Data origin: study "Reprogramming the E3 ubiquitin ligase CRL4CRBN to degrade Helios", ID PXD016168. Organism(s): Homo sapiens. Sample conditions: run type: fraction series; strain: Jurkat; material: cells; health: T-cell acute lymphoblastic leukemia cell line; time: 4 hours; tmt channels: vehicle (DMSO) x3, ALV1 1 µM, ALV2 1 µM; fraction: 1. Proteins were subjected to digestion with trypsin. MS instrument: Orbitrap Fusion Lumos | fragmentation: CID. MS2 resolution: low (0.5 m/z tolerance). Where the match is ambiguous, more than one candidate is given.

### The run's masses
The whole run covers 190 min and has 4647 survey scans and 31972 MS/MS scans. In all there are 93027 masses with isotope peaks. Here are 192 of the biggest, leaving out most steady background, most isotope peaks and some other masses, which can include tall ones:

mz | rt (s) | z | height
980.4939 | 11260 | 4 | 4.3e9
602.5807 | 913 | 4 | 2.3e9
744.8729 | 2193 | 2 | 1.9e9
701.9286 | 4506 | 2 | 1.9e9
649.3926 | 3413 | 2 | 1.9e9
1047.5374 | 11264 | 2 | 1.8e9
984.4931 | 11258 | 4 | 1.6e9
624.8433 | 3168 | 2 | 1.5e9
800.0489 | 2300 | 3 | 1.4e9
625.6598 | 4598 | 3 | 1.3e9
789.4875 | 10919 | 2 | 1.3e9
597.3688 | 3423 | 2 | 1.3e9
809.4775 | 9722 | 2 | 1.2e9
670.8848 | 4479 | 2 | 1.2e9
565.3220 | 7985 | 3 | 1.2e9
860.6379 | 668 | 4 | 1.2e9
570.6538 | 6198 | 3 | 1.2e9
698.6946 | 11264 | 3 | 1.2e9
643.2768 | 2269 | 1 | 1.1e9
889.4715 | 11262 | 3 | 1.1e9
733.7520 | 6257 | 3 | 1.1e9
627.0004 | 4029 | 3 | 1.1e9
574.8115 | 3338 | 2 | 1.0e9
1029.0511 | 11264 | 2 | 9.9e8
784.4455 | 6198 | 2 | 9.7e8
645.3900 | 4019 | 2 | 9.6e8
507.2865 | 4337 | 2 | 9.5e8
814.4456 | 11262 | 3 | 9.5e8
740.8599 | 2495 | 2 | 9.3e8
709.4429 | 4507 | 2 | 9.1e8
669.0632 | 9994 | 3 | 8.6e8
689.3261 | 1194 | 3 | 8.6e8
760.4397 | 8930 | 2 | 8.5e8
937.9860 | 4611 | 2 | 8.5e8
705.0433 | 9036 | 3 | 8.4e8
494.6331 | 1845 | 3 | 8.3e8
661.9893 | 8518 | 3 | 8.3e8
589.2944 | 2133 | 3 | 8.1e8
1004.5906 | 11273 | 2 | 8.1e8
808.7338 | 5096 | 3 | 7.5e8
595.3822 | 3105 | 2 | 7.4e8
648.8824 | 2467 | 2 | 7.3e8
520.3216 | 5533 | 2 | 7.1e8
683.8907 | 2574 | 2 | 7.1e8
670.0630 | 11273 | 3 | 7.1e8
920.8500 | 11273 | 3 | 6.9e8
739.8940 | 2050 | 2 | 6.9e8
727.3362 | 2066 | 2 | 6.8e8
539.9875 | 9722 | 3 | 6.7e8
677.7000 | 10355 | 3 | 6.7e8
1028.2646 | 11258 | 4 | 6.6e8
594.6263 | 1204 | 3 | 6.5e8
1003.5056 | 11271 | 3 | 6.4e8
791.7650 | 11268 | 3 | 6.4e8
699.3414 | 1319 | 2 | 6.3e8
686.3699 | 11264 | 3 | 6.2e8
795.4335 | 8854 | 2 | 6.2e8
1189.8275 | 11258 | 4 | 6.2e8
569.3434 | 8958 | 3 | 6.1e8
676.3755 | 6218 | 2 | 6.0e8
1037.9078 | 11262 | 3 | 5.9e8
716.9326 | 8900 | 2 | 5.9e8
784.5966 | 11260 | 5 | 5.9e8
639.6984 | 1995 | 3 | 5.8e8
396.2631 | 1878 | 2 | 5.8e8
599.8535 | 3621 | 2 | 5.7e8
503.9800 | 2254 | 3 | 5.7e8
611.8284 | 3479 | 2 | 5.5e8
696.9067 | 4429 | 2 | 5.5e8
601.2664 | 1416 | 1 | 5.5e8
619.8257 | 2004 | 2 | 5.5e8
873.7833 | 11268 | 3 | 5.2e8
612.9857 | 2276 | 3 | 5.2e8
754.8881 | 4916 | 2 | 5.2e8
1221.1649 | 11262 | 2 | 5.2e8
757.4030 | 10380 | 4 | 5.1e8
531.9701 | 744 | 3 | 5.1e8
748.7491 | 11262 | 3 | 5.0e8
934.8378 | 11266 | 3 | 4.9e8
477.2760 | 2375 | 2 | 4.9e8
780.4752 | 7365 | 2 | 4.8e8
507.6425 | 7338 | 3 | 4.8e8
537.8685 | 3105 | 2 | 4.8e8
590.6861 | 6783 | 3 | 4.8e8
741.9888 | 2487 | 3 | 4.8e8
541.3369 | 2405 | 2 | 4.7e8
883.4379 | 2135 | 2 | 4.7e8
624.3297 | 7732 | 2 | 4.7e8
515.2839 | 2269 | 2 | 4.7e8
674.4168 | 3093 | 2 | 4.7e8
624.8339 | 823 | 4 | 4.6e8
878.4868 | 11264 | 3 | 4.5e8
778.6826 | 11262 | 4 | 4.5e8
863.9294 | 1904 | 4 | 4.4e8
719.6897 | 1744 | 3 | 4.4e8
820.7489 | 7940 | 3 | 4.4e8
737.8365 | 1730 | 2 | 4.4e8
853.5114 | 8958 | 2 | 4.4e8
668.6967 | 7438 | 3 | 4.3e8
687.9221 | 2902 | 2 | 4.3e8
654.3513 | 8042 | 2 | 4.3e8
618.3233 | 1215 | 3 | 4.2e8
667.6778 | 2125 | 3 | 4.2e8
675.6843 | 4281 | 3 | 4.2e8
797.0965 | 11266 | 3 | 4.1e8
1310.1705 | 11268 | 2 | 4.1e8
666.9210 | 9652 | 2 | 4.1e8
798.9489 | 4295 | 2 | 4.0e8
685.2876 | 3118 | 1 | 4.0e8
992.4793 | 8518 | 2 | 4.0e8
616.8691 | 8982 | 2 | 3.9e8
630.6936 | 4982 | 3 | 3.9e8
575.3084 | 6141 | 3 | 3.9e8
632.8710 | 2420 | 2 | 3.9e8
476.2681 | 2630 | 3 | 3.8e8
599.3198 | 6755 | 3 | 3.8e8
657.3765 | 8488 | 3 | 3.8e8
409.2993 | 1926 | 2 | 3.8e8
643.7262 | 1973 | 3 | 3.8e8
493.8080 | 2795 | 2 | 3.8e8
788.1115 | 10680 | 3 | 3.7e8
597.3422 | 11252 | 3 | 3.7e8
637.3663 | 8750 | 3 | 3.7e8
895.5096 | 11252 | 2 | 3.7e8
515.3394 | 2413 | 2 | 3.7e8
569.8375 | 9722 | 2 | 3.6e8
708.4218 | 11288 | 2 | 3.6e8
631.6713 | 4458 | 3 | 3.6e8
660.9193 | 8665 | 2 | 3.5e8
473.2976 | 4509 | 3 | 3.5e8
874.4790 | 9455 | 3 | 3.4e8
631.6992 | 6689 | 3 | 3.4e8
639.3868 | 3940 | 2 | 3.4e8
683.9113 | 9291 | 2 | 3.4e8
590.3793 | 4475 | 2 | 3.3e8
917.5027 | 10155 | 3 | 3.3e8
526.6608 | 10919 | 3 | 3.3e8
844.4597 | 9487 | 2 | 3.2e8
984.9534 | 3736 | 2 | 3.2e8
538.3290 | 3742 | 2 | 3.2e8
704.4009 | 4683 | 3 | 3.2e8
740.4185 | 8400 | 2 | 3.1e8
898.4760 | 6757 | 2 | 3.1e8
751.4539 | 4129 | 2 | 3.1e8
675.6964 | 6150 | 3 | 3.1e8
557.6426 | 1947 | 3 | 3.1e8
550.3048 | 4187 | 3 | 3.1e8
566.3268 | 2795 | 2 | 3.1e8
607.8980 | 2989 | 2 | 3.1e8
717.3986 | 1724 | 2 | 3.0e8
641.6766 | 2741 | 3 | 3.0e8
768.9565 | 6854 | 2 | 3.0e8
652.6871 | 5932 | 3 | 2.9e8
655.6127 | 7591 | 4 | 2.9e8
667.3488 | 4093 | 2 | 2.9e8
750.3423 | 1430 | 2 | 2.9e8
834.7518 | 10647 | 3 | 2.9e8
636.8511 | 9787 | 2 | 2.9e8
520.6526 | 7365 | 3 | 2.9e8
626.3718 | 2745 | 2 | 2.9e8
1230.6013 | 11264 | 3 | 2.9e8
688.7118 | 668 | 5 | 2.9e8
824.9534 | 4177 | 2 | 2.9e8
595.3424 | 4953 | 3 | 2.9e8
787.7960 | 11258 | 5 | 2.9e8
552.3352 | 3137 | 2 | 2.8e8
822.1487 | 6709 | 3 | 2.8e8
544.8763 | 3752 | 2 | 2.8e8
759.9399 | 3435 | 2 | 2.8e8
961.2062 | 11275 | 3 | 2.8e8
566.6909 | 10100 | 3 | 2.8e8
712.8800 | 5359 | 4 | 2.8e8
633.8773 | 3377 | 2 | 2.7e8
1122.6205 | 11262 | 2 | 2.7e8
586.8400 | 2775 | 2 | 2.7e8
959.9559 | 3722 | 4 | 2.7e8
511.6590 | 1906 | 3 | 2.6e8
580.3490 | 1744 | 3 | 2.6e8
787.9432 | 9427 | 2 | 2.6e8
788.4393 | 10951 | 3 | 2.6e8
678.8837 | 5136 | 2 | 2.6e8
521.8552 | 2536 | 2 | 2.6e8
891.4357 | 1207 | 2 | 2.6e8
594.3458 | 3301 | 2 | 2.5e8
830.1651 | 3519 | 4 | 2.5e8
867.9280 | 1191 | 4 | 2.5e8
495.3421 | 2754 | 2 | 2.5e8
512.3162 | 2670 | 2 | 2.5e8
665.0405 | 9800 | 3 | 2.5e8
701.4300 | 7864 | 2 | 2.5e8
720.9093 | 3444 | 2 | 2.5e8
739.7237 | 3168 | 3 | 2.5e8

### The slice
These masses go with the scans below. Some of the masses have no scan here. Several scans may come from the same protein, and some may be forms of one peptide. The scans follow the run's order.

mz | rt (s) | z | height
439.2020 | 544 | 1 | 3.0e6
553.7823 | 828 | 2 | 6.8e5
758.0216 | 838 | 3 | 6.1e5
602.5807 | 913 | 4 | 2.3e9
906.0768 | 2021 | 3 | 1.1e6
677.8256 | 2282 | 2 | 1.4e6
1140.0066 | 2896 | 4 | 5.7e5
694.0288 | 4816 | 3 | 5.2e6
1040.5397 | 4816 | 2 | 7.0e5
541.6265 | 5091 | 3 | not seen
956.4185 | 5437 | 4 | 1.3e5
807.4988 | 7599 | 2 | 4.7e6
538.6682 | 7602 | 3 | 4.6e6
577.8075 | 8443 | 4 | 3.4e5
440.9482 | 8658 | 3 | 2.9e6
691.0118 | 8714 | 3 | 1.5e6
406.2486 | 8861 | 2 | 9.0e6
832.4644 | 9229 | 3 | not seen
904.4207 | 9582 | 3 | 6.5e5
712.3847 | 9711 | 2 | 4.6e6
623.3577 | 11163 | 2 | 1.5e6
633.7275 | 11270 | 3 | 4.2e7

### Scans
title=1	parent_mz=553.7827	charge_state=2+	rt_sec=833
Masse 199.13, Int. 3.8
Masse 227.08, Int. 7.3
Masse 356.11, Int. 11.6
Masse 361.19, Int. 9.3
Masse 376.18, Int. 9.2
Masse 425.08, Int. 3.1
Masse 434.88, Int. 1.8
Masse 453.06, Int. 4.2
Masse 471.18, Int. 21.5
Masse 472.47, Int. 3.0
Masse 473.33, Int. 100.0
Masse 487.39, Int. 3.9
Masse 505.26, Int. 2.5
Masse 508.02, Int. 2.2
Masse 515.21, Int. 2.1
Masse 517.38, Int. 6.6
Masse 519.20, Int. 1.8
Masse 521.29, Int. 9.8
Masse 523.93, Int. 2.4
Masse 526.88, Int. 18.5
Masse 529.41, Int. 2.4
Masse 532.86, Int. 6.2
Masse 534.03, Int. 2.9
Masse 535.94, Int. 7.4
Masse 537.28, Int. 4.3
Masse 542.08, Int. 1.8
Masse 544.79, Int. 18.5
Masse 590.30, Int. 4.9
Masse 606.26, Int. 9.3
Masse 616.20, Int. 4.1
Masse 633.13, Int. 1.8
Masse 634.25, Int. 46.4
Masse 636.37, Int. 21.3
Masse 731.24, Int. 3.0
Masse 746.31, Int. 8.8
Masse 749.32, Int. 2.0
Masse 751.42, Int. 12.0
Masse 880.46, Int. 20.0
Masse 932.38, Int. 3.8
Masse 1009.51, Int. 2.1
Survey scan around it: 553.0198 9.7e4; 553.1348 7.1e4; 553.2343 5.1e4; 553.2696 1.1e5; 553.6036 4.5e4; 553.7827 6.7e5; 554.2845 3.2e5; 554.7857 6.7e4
Sequence: unknown

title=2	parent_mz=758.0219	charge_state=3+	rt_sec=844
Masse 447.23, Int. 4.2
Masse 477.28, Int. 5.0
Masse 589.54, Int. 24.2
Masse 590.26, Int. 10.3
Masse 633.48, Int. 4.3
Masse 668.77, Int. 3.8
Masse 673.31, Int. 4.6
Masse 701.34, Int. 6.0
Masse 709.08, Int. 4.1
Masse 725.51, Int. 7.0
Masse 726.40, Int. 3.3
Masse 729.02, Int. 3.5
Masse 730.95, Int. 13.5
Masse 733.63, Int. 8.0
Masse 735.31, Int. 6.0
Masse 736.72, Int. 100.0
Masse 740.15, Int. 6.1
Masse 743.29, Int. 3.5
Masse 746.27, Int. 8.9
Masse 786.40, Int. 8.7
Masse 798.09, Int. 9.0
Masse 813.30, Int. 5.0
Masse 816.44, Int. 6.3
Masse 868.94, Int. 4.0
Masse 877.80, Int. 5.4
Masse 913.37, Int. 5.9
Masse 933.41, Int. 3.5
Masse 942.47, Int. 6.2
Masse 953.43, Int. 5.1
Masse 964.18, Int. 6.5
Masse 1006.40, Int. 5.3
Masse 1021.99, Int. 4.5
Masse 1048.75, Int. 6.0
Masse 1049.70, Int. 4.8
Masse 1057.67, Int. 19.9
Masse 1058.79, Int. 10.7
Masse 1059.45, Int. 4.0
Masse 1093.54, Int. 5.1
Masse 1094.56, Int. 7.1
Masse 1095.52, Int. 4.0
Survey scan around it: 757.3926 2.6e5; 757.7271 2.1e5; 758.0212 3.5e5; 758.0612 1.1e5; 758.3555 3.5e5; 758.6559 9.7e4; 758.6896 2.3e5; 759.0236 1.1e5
Sequence: [+229.1629]-EAENLM[+15.9949]QEEHDNQANVR
Chance of being right: 99%
Fragment assignments:
701.34	y6
816.44	y7
953.43	y8
477.28	y8++
673.31	b4
933.41	b6
729.02	b10++
786.40	b5 or b11++

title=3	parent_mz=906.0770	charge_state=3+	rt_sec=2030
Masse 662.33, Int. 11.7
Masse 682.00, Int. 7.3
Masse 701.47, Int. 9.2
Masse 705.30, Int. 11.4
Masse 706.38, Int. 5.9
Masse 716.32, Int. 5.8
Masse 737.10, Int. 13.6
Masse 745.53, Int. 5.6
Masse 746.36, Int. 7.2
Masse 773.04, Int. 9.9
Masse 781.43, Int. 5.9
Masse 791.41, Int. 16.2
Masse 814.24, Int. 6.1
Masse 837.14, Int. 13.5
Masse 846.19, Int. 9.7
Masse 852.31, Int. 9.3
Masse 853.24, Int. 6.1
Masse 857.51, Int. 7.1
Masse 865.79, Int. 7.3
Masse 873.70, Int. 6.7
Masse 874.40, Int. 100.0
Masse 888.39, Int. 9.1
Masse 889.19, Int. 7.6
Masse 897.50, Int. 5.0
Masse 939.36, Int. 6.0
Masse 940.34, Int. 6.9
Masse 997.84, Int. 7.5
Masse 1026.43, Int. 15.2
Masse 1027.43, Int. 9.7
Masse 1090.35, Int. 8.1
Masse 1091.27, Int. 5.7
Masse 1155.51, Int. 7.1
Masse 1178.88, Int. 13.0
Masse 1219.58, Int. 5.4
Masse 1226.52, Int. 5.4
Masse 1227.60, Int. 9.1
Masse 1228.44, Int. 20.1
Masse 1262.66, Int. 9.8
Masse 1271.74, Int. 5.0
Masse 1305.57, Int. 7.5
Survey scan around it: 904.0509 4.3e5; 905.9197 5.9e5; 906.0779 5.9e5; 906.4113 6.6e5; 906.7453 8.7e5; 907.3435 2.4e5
Sequence: [+229.1629]-AADSQN[+0.9840]SGEGNTGAAESSFSQEVSR
Chance of being right: 50%
Runners-up: [+229.1629]-AADSQNSGEGN[+0.9840]TGAAESSFSQEVSR, 20%; [+229.1629]-AADSQ[+0.9840]NSGEGNTGAAESSFSQEVSR, 15%
The doubt is over which residue is modified.
Fragment assignments for the first candidate:
705.30	y6
852.31	y7
939.36	y8
1026.43	y9
1155.51	y10
1226.52	y11
1090.35	b9
682.00	b12++
781.43	b15++
846.19	b16++
1178.88	b22++
1228.44	b23++
1271.74	b24++
701.47	b13-H2O++
1262.66	b24-H2O++
706.38	y6 13C
853.24	y7 13C
1027.43	y9 13C
1091.27	b9 13C

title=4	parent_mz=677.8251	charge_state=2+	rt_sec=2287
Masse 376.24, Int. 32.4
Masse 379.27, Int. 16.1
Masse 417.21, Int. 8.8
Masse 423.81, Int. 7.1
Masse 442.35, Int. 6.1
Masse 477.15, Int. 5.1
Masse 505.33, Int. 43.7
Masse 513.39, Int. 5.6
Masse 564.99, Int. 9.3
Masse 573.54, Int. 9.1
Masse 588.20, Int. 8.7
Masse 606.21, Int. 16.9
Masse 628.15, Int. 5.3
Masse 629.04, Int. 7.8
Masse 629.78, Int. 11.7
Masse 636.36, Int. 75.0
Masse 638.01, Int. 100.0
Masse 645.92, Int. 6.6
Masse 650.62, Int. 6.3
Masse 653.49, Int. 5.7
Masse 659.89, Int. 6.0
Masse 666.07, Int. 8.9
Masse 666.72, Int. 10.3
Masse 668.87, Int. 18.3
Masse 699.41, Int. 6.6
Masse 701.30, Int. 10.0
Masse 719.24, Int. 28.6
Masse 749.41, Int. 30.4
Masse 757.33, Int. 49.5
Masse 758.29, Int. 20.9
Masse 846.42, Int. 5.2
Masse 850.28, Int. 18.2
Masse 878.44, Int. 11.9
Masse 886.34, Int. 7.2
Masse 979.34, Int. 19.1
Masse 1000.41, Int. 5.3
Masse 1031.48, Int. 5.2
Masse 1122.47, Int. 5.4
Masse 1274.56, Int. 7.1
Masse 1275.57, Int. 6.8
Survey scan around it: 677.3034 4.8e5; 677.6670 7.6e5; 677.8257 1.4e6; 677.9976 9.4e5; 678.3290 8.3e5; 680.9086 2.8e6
Sequence: MTDEEIMEK[+229.1629]
Chance of being right: 99%
Fragment assignments:
376.24	y1
505.33	y2
636.36	y3
749.41	y4
878.44	y5
1122.47	y7
477.15	b4
606.21	b5
719.24	b6
850.28	b7
979.34	b8
588.20	b5-H2O
701.30	b6-H2O
668.87	precursor-H2O++

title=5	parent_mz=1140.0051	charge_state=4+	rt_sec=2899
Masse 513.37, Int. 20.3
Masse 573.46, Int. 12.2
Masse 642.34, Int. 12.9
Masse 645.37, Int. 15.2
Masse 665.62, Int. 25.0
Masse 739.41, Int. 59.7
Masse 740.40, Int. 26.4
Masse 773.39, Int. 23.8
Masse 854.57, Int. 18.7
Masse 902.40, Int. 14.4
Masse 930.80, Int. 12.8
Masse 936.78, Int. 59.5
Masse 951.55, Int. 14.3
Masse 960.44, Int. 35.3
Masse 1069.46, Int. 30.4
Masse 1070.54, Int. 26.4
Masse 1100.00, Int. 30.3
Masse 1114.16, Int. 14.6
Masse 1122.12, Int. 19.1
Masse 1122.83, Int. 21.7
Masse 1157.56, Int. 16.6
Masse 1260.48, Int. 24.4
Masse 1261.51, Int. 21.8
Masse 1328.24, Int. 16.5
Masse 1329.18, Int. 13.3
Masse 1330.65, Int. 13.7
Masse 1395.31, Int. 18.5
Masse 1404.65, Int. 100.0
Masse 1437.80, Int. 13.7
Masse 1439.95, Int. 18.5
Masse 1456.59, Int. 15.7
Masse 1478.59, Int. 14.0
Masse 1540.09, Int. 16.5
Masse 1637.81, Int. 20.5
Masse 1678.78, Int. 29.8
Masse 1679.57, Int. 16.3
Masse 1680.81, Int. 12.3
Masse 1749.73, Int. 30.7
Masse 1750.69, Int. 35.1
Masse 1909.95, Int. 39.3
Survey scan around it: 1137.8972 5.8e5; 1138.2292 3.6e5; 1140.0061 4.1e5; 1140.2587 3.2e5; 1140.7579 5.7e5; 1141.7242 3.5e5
Sequence: [+229.1629]-QASEQENEDSMAEAPESNHPEDQETMETISQDPEHK[+229.1629] at M+1
Chance of being right: 40%
Runners-up: [+229.1629]-QASEQENEDSMAEAPESN[+0.9840]HPEDQETMETISQDPEHK[+229.1629], 20%; [+229.1629]-QASEQENEDSMAEAPESNHPEDQETMETISQ[+0.9840]DPEHK[+229.1629], 15%; [+229.1629]-QASEQENEDSMAEAPESNHPEDQ[+0.9840]ETMETISQDPEHK[+229.1629], 5%
Fragment assignments for the first candidate:
513.37	y2
642.34	y3
739.41	y4
854.57	y5
1069.46	y7
951.55	y14++
1122.12	y17++
936.78	y22+++
1439.95	y23++
960.44	y23+++
1540.09	y25++
645.37	b4
773.39	b5
902.40	b6
573.46	b8++
1260.48	b9
1478.59	b11
1678.78	b13
1749.73	b14
1157.56	b19++
1328.24	b22++
1456.59	b24++
1395.31	y22-H2O++
1330.65	b10-NH3
740.40	y4 13C
1261.51	b9 13C
1750.69	b14 13C

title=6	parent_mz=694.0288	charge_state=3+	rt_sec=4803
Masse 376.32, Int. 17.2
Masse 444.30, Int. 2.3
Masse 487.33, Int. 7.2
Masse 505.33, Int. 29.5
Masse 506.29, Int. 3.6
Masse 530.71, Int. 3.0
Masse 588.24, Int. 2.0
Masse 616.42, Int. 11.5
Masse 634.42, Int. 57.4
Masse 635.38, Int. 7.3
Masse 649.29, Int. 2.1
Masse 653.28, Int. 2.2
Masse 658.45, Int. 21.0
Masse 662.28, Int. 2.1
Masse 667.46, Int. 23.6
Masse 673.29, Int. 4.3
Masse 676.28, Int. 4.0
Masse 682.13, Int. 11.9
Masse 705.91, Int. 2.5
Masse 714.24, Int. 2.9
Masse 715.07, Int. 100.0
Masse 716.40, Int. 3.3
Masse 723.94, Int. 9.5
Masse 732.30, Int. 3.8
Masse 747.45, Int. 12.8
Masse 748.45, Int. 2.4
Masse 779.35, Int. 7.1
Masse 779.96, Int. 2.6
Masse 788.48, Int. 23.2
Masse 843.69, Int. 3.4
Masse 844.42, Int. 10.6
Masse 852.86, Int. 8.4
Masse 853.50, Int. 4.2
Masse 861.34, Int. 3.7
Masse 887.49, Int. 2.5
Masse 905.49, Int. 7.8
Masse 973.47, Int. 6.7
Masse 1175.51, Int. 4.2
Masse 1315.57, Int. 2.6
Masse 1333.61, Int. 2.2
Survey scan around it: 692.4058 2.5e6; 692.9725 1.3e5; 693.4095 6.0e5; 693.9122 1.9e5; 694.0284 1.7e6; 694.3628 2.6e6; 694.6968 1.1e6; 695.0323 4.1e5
Sequence: [+229.1629]-DSALVEESN[+0.9840]GTLEEK[+229.1629]
Chance of being right: 98%
Fragment assignments:
376.32	y1
505.33	y2
634.42	y3
747.45	y4
905.49	y6
616.42	b4
844.42	b6
973.47	b7
530.71	b8++
1175.51	b9
1333.61	b11
667.46	b11++
788.48	b13++
852.86	b14++
887.49	y6-H2O
1315.57	b11-H2O
658.45	b11-H2O++
715.07	b12-H2O++
779.35	b13-H2O++
723.94	b12++ or y11-H2O++
506.29	y2 13C
635.38	y3 13C
748.45	y4 13C

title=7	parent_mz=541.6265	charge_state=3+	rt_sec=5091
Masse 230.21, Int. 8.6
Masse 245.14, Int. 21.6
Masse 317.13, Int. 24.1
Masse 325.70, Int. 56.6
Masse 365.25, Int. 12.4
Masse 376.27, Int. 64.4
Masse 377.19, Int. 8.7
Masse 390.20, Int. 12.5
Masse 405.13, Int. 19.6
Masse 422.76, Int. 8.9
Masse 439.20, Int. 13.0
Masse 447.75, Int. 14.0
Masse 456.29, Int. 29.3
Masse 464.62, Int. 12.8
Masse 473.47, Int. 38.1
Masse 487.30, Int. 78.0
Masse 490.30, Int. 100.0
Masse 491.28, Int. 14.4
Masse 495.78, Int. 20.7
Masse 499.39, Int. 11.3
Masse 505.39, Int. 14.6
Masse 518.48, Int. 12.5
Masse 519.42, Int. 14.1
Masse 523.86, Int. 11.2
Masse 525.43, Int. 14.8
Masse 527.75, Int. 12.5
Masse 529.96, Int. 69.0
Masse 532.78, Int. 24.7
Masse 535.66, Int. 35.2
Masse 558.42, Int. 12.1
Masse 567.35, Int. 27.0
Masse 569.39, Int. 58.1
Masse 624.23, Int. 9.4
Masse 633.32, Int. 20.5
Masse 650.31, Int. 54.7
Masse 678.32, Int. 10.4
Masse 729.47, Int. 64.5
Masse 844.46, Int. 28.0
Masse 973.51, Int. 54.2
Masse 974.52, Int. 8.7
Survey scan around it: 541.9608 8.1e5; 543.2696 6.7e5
Sequence: [+229.1629]-LILC[+57.0215]DEC[+57.0215]NK[+229.1629]
Chance of being right: 99%
Fragment assignments:
376.27	y1
490.30	y2
650.31	y3
325.70	y3++
390.20	y4++
447.75	y5++
527.75	y6++
456.29	b2
569.39	b3
729.47	b4
365.25	b4++
844.46	b5
422.76	b5++
973.51	b6
487.30	b6++
567.35	b7++
624.23	b8++
633.32	y3-NH3
558.42	b7-H2O++
535.66	precursor-H2O+++
377.19	y1 13C
491.28	y2 13C
974.52	b6 13C

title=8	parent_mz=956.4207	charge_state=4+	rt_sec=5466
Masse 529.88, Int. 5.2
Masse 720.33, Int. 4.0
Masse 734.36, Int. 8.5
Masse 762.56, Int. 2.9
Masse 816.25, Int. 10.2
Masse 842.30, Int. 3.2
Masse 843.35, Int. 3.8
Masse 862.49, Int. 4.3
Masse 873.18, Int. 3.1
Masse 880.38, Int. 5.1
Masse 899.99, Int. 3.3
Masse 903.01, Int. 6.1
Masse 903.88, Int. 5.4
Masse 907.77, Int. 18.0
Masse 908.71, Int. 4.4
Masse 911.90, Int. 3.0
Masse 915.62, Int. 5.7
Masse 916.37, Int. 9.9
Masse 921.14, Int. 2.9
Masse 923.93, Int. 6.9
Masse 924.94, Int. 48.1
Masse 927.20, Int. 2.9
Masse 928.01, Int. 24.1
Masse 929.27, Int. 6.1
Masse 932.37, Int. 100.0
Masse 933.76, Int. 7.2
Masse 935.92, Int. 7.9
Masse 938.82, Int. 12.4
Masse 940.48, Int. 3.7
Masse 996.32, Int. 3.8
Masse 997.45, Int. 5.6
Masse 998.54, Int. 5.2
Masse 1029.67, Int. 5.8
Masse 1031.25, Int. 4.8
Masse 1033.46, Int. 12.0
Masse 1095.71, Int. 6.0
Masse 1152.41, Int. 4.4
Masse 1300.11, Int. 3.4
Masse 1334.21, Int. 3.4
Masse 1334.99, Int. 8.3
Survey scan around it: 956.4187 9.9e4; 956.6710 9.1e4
Sequence: unidentified

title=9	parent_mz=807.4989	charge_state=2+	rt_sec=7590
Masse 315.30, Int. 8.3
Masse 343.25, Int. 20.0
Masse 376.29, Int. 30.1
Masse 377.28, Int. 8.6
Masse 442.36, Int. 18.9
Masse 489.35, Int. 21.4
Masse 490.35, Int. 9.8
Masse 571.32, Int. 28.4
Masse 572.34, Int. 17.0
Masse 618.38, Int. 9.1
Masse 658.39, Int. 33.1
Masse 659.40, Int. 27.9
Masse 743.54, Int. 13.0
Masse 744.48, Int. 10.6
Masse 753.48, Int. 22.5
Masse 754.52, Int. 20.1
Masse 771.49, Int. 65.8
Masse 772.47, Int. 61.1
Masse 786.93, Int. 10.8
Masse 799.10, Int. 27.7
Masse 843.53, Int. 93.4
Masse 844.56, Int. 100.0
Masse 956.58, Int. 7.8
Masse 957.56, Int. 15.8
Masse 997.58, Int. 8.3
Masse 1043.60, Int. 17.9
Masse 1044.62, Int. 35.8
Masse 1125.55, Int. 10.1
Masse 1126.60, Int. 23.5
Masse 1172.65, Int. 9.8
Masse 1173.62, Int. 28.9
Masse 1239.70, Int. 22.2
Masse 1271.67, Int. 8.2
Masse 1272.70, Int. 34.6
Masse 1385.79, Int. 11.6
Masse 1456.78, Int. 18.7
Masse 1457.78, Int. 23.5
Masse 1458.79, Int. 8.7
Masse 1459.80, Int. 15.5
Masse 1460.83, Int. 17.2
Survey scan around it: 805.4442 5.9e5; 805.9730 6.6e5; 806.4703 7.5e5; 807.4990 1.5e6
Sequence: [+229.1629]-LVESLPQEIK[+229.1629]
Chance of being right: 99%
Fragment assignments:
376.29	y1
489.35	y2
618.38	y3
843.53	y5
956.58	y6
1043.60	y7
1172.65	y8
1271.67	y9
343.25	b1
442.36	b2
571.32	b3
658.39	b4
771.49	b5
1125.55	b8
753.48	b5-H2O
315.30	a1
377.28	y1 13C

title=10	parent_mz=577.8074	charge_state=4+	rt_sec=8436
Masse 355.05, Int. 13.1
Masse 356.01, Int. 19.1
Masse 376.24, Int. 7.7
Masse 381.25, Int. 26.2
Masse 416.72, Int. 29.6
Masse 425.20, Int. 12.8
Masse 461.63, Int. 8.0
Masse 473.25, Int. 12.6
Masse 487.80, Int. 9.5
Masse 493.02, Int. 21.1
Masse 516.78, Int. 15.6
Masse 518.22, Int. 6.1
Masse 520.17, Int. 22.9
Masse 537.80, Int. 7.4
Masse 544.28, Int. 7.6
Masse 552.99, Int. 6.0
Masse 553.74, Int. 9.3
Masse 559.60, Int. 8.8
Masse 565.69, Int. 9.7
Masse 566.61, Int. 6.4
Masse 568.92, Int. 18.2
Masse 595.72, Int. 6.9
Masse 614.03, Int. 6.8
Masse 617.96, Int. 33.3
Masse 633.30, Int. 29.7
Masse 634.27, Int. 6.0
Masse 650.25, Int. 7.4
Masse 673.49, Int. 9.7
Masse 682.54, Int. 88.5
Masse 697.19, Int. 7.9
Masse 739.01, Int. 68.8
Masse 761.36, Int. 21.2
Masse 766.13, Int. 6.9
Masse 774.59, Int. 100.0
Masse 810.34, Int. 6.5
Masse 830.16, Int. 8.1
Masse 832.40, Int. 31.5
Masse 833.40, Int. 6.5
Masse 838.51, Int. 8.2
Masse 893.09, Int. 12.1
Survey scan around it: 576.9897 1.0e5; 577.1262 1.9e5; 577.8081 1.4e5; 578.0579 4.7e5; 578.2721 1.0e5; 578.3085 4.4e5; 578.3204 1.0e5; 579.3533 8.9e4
Sequence: [+229.1629]-EC[+57.0215]LQ[+0.9840]ALEFLHANQVIHR
Chance of being right: 40%
Fragment assignments:
425.20	y3
487.80	y8++
544.28	y9++
617.96	y10++
682.54	y11++
739.01	y12++
493.02	y12+++
774.59	y13++
516.78	y13+++
761.36	b4
832.40	b5
893.09	b13++
673.49	y11-H2O++
830.16	y14-H2O++
833.40	b5 13C

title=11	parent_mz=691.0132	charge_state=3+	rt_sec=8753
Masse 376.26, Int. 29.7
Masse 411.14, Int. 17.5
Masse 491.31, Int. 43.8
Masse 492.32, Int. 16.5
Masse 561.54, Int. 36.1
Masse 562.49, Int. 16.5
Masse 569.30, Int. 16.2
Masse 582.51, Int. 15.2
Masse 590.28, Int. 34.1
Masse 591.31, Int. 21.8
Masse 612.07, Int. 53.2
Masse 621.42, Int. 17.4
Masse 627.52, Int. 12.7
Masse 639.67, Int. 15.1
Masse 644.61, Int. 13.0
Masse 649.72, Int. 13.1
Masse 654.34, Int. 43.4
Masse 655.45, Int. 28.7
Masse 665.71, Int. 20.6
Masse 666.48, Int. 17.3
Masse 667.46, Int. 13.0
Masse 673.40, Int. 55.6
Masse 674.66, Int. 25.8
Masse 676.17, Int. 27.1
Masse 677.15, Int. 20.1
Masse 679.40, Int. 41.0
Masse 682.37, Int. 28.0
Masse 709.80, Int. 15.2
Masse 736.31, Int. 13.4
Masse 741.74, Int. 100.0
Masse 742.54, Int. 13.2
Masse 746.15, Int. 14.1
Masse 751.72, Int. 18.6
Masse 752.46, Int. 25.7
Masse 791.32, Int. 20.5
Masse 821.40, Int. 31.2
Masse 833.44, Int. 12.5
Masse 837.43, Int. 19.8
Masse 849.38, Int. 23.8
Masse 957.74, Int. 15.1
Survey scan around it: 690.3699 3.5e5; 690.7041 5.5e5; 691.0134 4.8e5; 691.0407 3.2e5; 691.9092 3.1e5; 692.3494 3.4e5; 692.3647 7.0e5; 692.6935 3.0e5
Sequence: EEFAIMQTPAGELYDK[+229.1629]
Chance of being right: 99%
Fragment assignments:
376.26	y1
491.31	y2
654.34	y3
561.54	y8++
612.07	y9++
676.17	y10++
741.74	y11++
833.44	y13++
590.28	b5
849.38	b7
709.80	b13++
791.32	b14++
821.40	a7
492.32	y2 13C

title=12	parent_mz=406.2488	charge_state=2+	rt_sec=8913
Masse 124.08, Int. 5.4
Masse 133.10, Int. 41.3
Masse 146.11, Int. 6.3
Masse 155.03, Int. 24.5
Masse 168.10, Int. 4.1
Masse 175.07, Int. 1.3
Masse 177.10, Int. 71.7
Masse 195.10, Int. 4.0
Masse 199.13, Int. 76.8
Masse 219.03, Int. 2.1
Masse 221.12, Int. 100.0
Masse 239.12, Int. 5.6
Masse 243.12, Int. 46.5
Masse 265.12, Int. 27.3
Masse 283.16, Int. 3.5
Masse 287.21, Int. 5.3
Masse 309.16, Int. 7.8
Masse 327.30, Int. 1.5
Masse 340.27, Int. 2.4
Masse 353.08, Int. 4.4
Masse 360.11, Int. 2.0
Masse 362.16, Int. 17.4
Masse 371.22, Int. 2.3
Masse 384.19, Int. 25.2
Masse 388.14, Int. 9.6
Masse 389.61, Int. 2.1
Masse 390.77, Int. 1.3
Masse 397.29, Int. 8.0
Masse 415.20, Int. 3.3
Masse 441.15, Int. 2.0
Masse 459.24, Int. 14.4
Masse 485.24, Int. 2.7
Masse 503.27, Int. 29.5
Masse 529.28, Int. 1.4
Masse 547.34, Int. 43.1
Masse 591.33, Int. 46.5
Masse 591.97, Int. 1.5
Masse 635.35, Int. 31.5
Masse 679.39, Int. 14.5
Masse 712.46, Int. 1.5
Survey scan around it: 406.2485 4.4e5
Sequence: unassigned

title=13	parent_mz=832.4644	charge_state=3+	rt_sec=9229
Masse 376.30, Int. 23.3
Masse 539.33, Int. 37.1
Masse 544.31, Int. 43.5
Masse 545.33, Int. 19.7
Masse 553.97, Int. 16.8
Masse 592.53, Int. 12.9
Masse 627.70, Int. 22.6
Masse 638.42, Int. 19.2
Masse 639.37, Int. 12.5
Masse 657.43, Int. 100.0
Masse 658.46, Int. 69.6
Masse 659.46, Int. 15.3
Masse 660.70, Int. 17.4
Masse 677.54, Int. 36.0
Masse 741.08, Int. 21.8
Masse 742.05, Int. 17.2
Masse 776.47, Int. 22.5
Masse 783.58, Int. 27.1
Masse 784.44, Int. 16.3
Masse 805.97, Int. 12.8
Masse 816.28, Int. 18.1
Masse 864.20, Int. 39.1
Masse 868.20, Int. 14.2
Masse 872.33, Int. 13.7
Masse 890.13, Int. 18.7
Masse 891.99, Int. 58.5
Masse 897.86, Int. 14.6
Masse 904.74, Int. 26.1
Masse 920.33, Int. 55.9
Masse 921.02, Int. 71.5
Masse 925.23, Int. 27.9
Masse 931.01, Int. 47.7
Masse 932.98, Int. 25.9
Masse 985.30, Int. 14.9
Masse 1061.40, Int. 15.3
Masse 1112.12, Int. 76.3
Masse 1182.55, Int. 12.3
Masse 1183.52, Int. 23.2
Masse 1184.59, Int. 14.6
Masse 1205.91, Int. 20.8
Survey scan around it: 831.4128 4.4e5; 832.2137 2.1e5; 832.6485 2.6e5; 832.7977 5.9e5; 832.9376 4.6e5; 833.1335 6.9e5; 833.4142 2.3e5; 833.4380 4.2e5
Sequence: [+229.1629]-SGAVPAAAAQEAVEEDIPIAK[+229.1629]
Chance of being right: 90%
Fragment assignments:
376.30	y1
657.43	y4
1061.40	y19++
544.31	b4
783.58	b7
1182.55	b11
627.70	b12++
805.97	b15++
920.33	b17++
545.33	b4 13C
784.44	b7 13C

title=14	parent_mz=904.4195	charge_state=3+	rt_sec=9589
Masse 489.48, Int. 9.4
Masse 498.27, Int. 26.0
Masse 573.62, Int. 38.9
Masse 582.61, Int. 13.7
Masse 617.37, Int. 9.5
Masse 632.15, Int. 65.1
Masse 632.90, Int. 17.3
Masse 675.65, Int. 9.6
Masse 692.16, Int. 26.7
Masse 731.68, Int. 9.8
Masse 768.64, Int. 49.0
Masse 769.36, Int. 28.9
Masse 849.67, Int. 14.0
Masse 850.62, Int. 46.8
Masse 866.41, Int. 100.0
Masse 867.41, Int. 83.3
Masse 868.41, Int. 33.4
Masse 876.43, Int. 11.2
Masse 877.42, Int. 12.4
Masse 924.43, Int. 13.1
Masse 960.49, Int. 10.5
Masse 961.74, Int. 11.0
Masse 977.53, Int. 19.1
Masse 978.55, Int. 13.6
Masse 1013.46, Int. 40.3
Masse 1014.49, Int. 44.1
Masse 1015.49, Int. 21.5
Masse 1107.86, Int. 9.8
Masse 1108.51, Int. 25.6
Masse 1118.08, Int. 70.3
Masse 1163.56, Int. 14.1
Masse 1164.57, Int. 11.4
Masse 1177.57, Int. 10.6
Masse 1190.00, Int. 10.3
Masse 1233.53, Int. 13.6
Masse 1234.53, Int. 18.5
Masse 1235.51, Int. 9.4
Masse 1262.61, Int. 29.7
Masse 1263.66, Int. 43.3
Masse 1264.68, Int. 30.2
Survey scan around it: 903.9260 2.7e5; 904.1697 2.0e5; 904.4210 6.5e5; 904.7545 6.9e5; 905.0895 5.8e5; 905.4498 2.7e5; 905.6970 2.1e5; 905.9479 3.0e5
Sequence: [+229.1629]-TSAQMQTWVSEGYFPDGVYC[+57.0215]R
Chance of being right: 99%
Fragment assignments:
498.27	y3
769.36	y6
866.41	y7
1013.46	y8
1233.53	y10
617.37	b4
876.43	b6
977.53	b7
1163.56	b8
1262.61	b9
675.65	b10++
768.64	b12++
1107.86	b18++
960.49	b7-NH3
489.48	b7++ or b3
978.55	b7 13C
1164.57	b8 13C

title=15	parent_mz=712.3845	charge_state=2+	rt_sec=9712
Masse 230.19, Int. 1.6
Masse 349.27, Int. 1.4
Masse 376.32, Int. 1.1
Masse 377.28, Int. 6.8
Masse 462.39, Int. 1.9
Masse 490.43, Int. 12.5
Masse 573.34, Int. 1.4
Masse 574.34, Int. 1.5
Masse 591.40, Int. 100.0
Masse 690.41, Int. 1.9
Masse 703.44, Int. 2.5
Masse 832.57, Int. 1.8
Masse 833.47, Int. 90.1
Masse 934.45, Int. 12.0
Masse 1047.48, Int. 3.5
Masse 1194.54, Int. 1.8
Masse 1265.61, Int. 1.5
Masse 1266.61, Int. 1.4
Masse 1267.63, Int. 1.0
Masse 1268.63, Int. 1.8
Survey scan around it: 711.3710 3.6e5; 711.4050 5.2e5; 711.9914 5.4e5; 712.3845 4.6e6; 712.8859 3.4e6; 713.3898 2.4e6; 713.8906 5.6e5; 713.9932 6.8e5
Sequence: [+229.1629]-FLPMDPATFR
Chance of being right: 90%
Fragment assignments:
591.40	y5
934.45	y8
1047.48	y9
377.28	b1
490.43	b2
833.47	b5
573.34	y5-H2O
574.34	y5-NH3
349.27	a1
462.39	a2
703.44	precursor-H2O++

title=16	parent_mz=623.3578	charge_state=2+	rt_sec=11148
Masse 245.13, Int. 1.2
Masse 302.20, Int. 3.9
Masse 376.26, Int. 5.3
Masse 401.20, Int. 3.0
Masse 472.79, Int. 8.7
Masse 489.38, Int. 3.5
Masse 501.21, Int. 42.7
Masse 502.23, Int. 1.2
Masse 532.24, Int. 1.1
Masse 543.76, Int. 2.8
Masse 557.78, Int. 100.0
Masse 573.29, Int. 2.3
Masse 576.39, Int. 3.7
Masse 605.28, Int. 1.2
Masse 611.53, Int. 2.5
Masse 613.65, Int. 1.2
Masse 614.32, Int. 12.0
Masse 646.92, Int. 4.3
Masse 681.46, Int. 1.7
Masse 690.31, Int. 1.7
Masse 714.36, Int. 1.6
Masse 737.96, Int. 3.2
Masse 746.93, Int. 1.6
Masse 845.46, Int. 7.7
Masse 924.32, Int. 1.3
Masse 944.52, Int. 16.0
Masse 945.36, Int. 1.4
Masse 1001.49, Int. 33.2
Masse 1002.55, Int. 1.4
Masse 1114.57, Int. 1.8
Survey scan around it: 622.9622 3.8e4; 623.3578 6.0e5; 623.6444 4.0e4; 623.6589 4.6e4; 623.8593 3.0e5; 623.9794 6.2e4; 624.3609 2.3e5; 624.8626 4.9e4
Sequence: [+229.1629]-QIDQMVGLI
Chance of being right: 99%
Fragment assignments:
245.13	y2
302.20	y3
401.20	y4
714.36	b4
845.46	b5
944.52	b6
1001.49	b7
1114.57	b8
614.32	precursor-H2O++
945.36	b6 13C
1002.55	b7 13C

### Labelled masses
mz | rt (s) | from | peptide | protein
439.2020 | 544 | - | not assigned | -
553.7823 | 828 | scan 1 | not assigned | -
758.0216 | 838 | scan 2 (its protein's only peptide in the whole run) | [+229.1629]-EAENLM[+15.9949]QEEHDNQANVR | IFIT1 (rests on one peptide)
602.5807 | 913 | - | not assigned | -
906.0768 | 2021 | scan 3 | [+229.1629]-AADSQN[+0.9840]SGEGNTGAAESSFSQEVSR (site uncertain) | TPR
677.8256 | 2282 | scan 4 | MTDEEIMEK[+229.1629] | PAK2
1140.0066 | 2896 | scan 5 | [+229.1629]-QASEQENEDSMAEAPESNHPEDQETMETISQDPEHK[+229.1629] at M+1 (modification uncertain) | TRMT6
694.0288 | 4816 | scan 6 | [+229.1629]-DSALVEESN[+0.9840]GTLEEK[+229.1629] | TRMT6
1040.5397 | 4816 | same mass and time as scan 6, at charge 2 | [+229.1629]-DSALVEESN[+0.9840]GTLEEK[+229.1629] | TRMT6
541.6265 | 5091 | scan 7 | [+229.1629]-LILC[+57.0215]DEC[+57.0215]NK[+229.1629] | BAZ1B
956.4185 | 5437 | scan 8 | not assigned | -
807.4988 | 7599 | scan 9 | [+229.1629]-LVESLPQEIK[+229.1629] | MRPL12
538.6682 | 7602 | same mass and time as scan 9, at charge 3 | [+229.1629]-LVESLPQEIK[+229.1629] | MRPL12
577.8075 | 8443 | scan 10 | [+229.1629]-EC[+57.0215]LQ[+0.9840]ALEFLHANQVIHR (only a guess) | PAK2, if the peptide is right
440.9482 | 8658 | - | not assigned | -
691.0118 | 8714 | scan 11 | EEFAIMQTPAGELYDK[+229.1629] | GCN1
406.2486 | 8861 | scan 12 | not assigned | -
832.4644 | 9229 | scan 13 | [+229.1629]-SGAVPAAAAQEAVEEDIPIAK[+229.1629] | MRPL12
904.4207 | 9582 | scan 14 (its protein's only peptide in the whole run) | [+229.1629]-TSAQMQTWVSEGYFPDGVYC[+57.0215]R | CD2BP2 (rests on one peptide)
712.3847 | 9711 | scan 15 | [+229.1629]-FLPMDPATFR | CIC
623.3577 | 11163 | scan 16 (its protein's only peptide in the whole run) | [+229.1629]-QIDQMVGLI | EDEM1 (rests on one peptide)
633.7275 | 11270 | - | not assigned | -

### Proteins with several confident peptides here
- Scans 5 and 6: 2 peptides of tRNA (adenine(58)-N(1))-methyltransferase non-catalytic subunit TRM6 (TRMT6, Q9UJA5). These scans cover residues 281-331 of its 497 residues.
- Scans 9 and 13: 2 peptides of Large ribosomal subunit protein bL12m (MRPL12, P52815). These scans cover residues 105-125 and 164-173 of its 198 residues.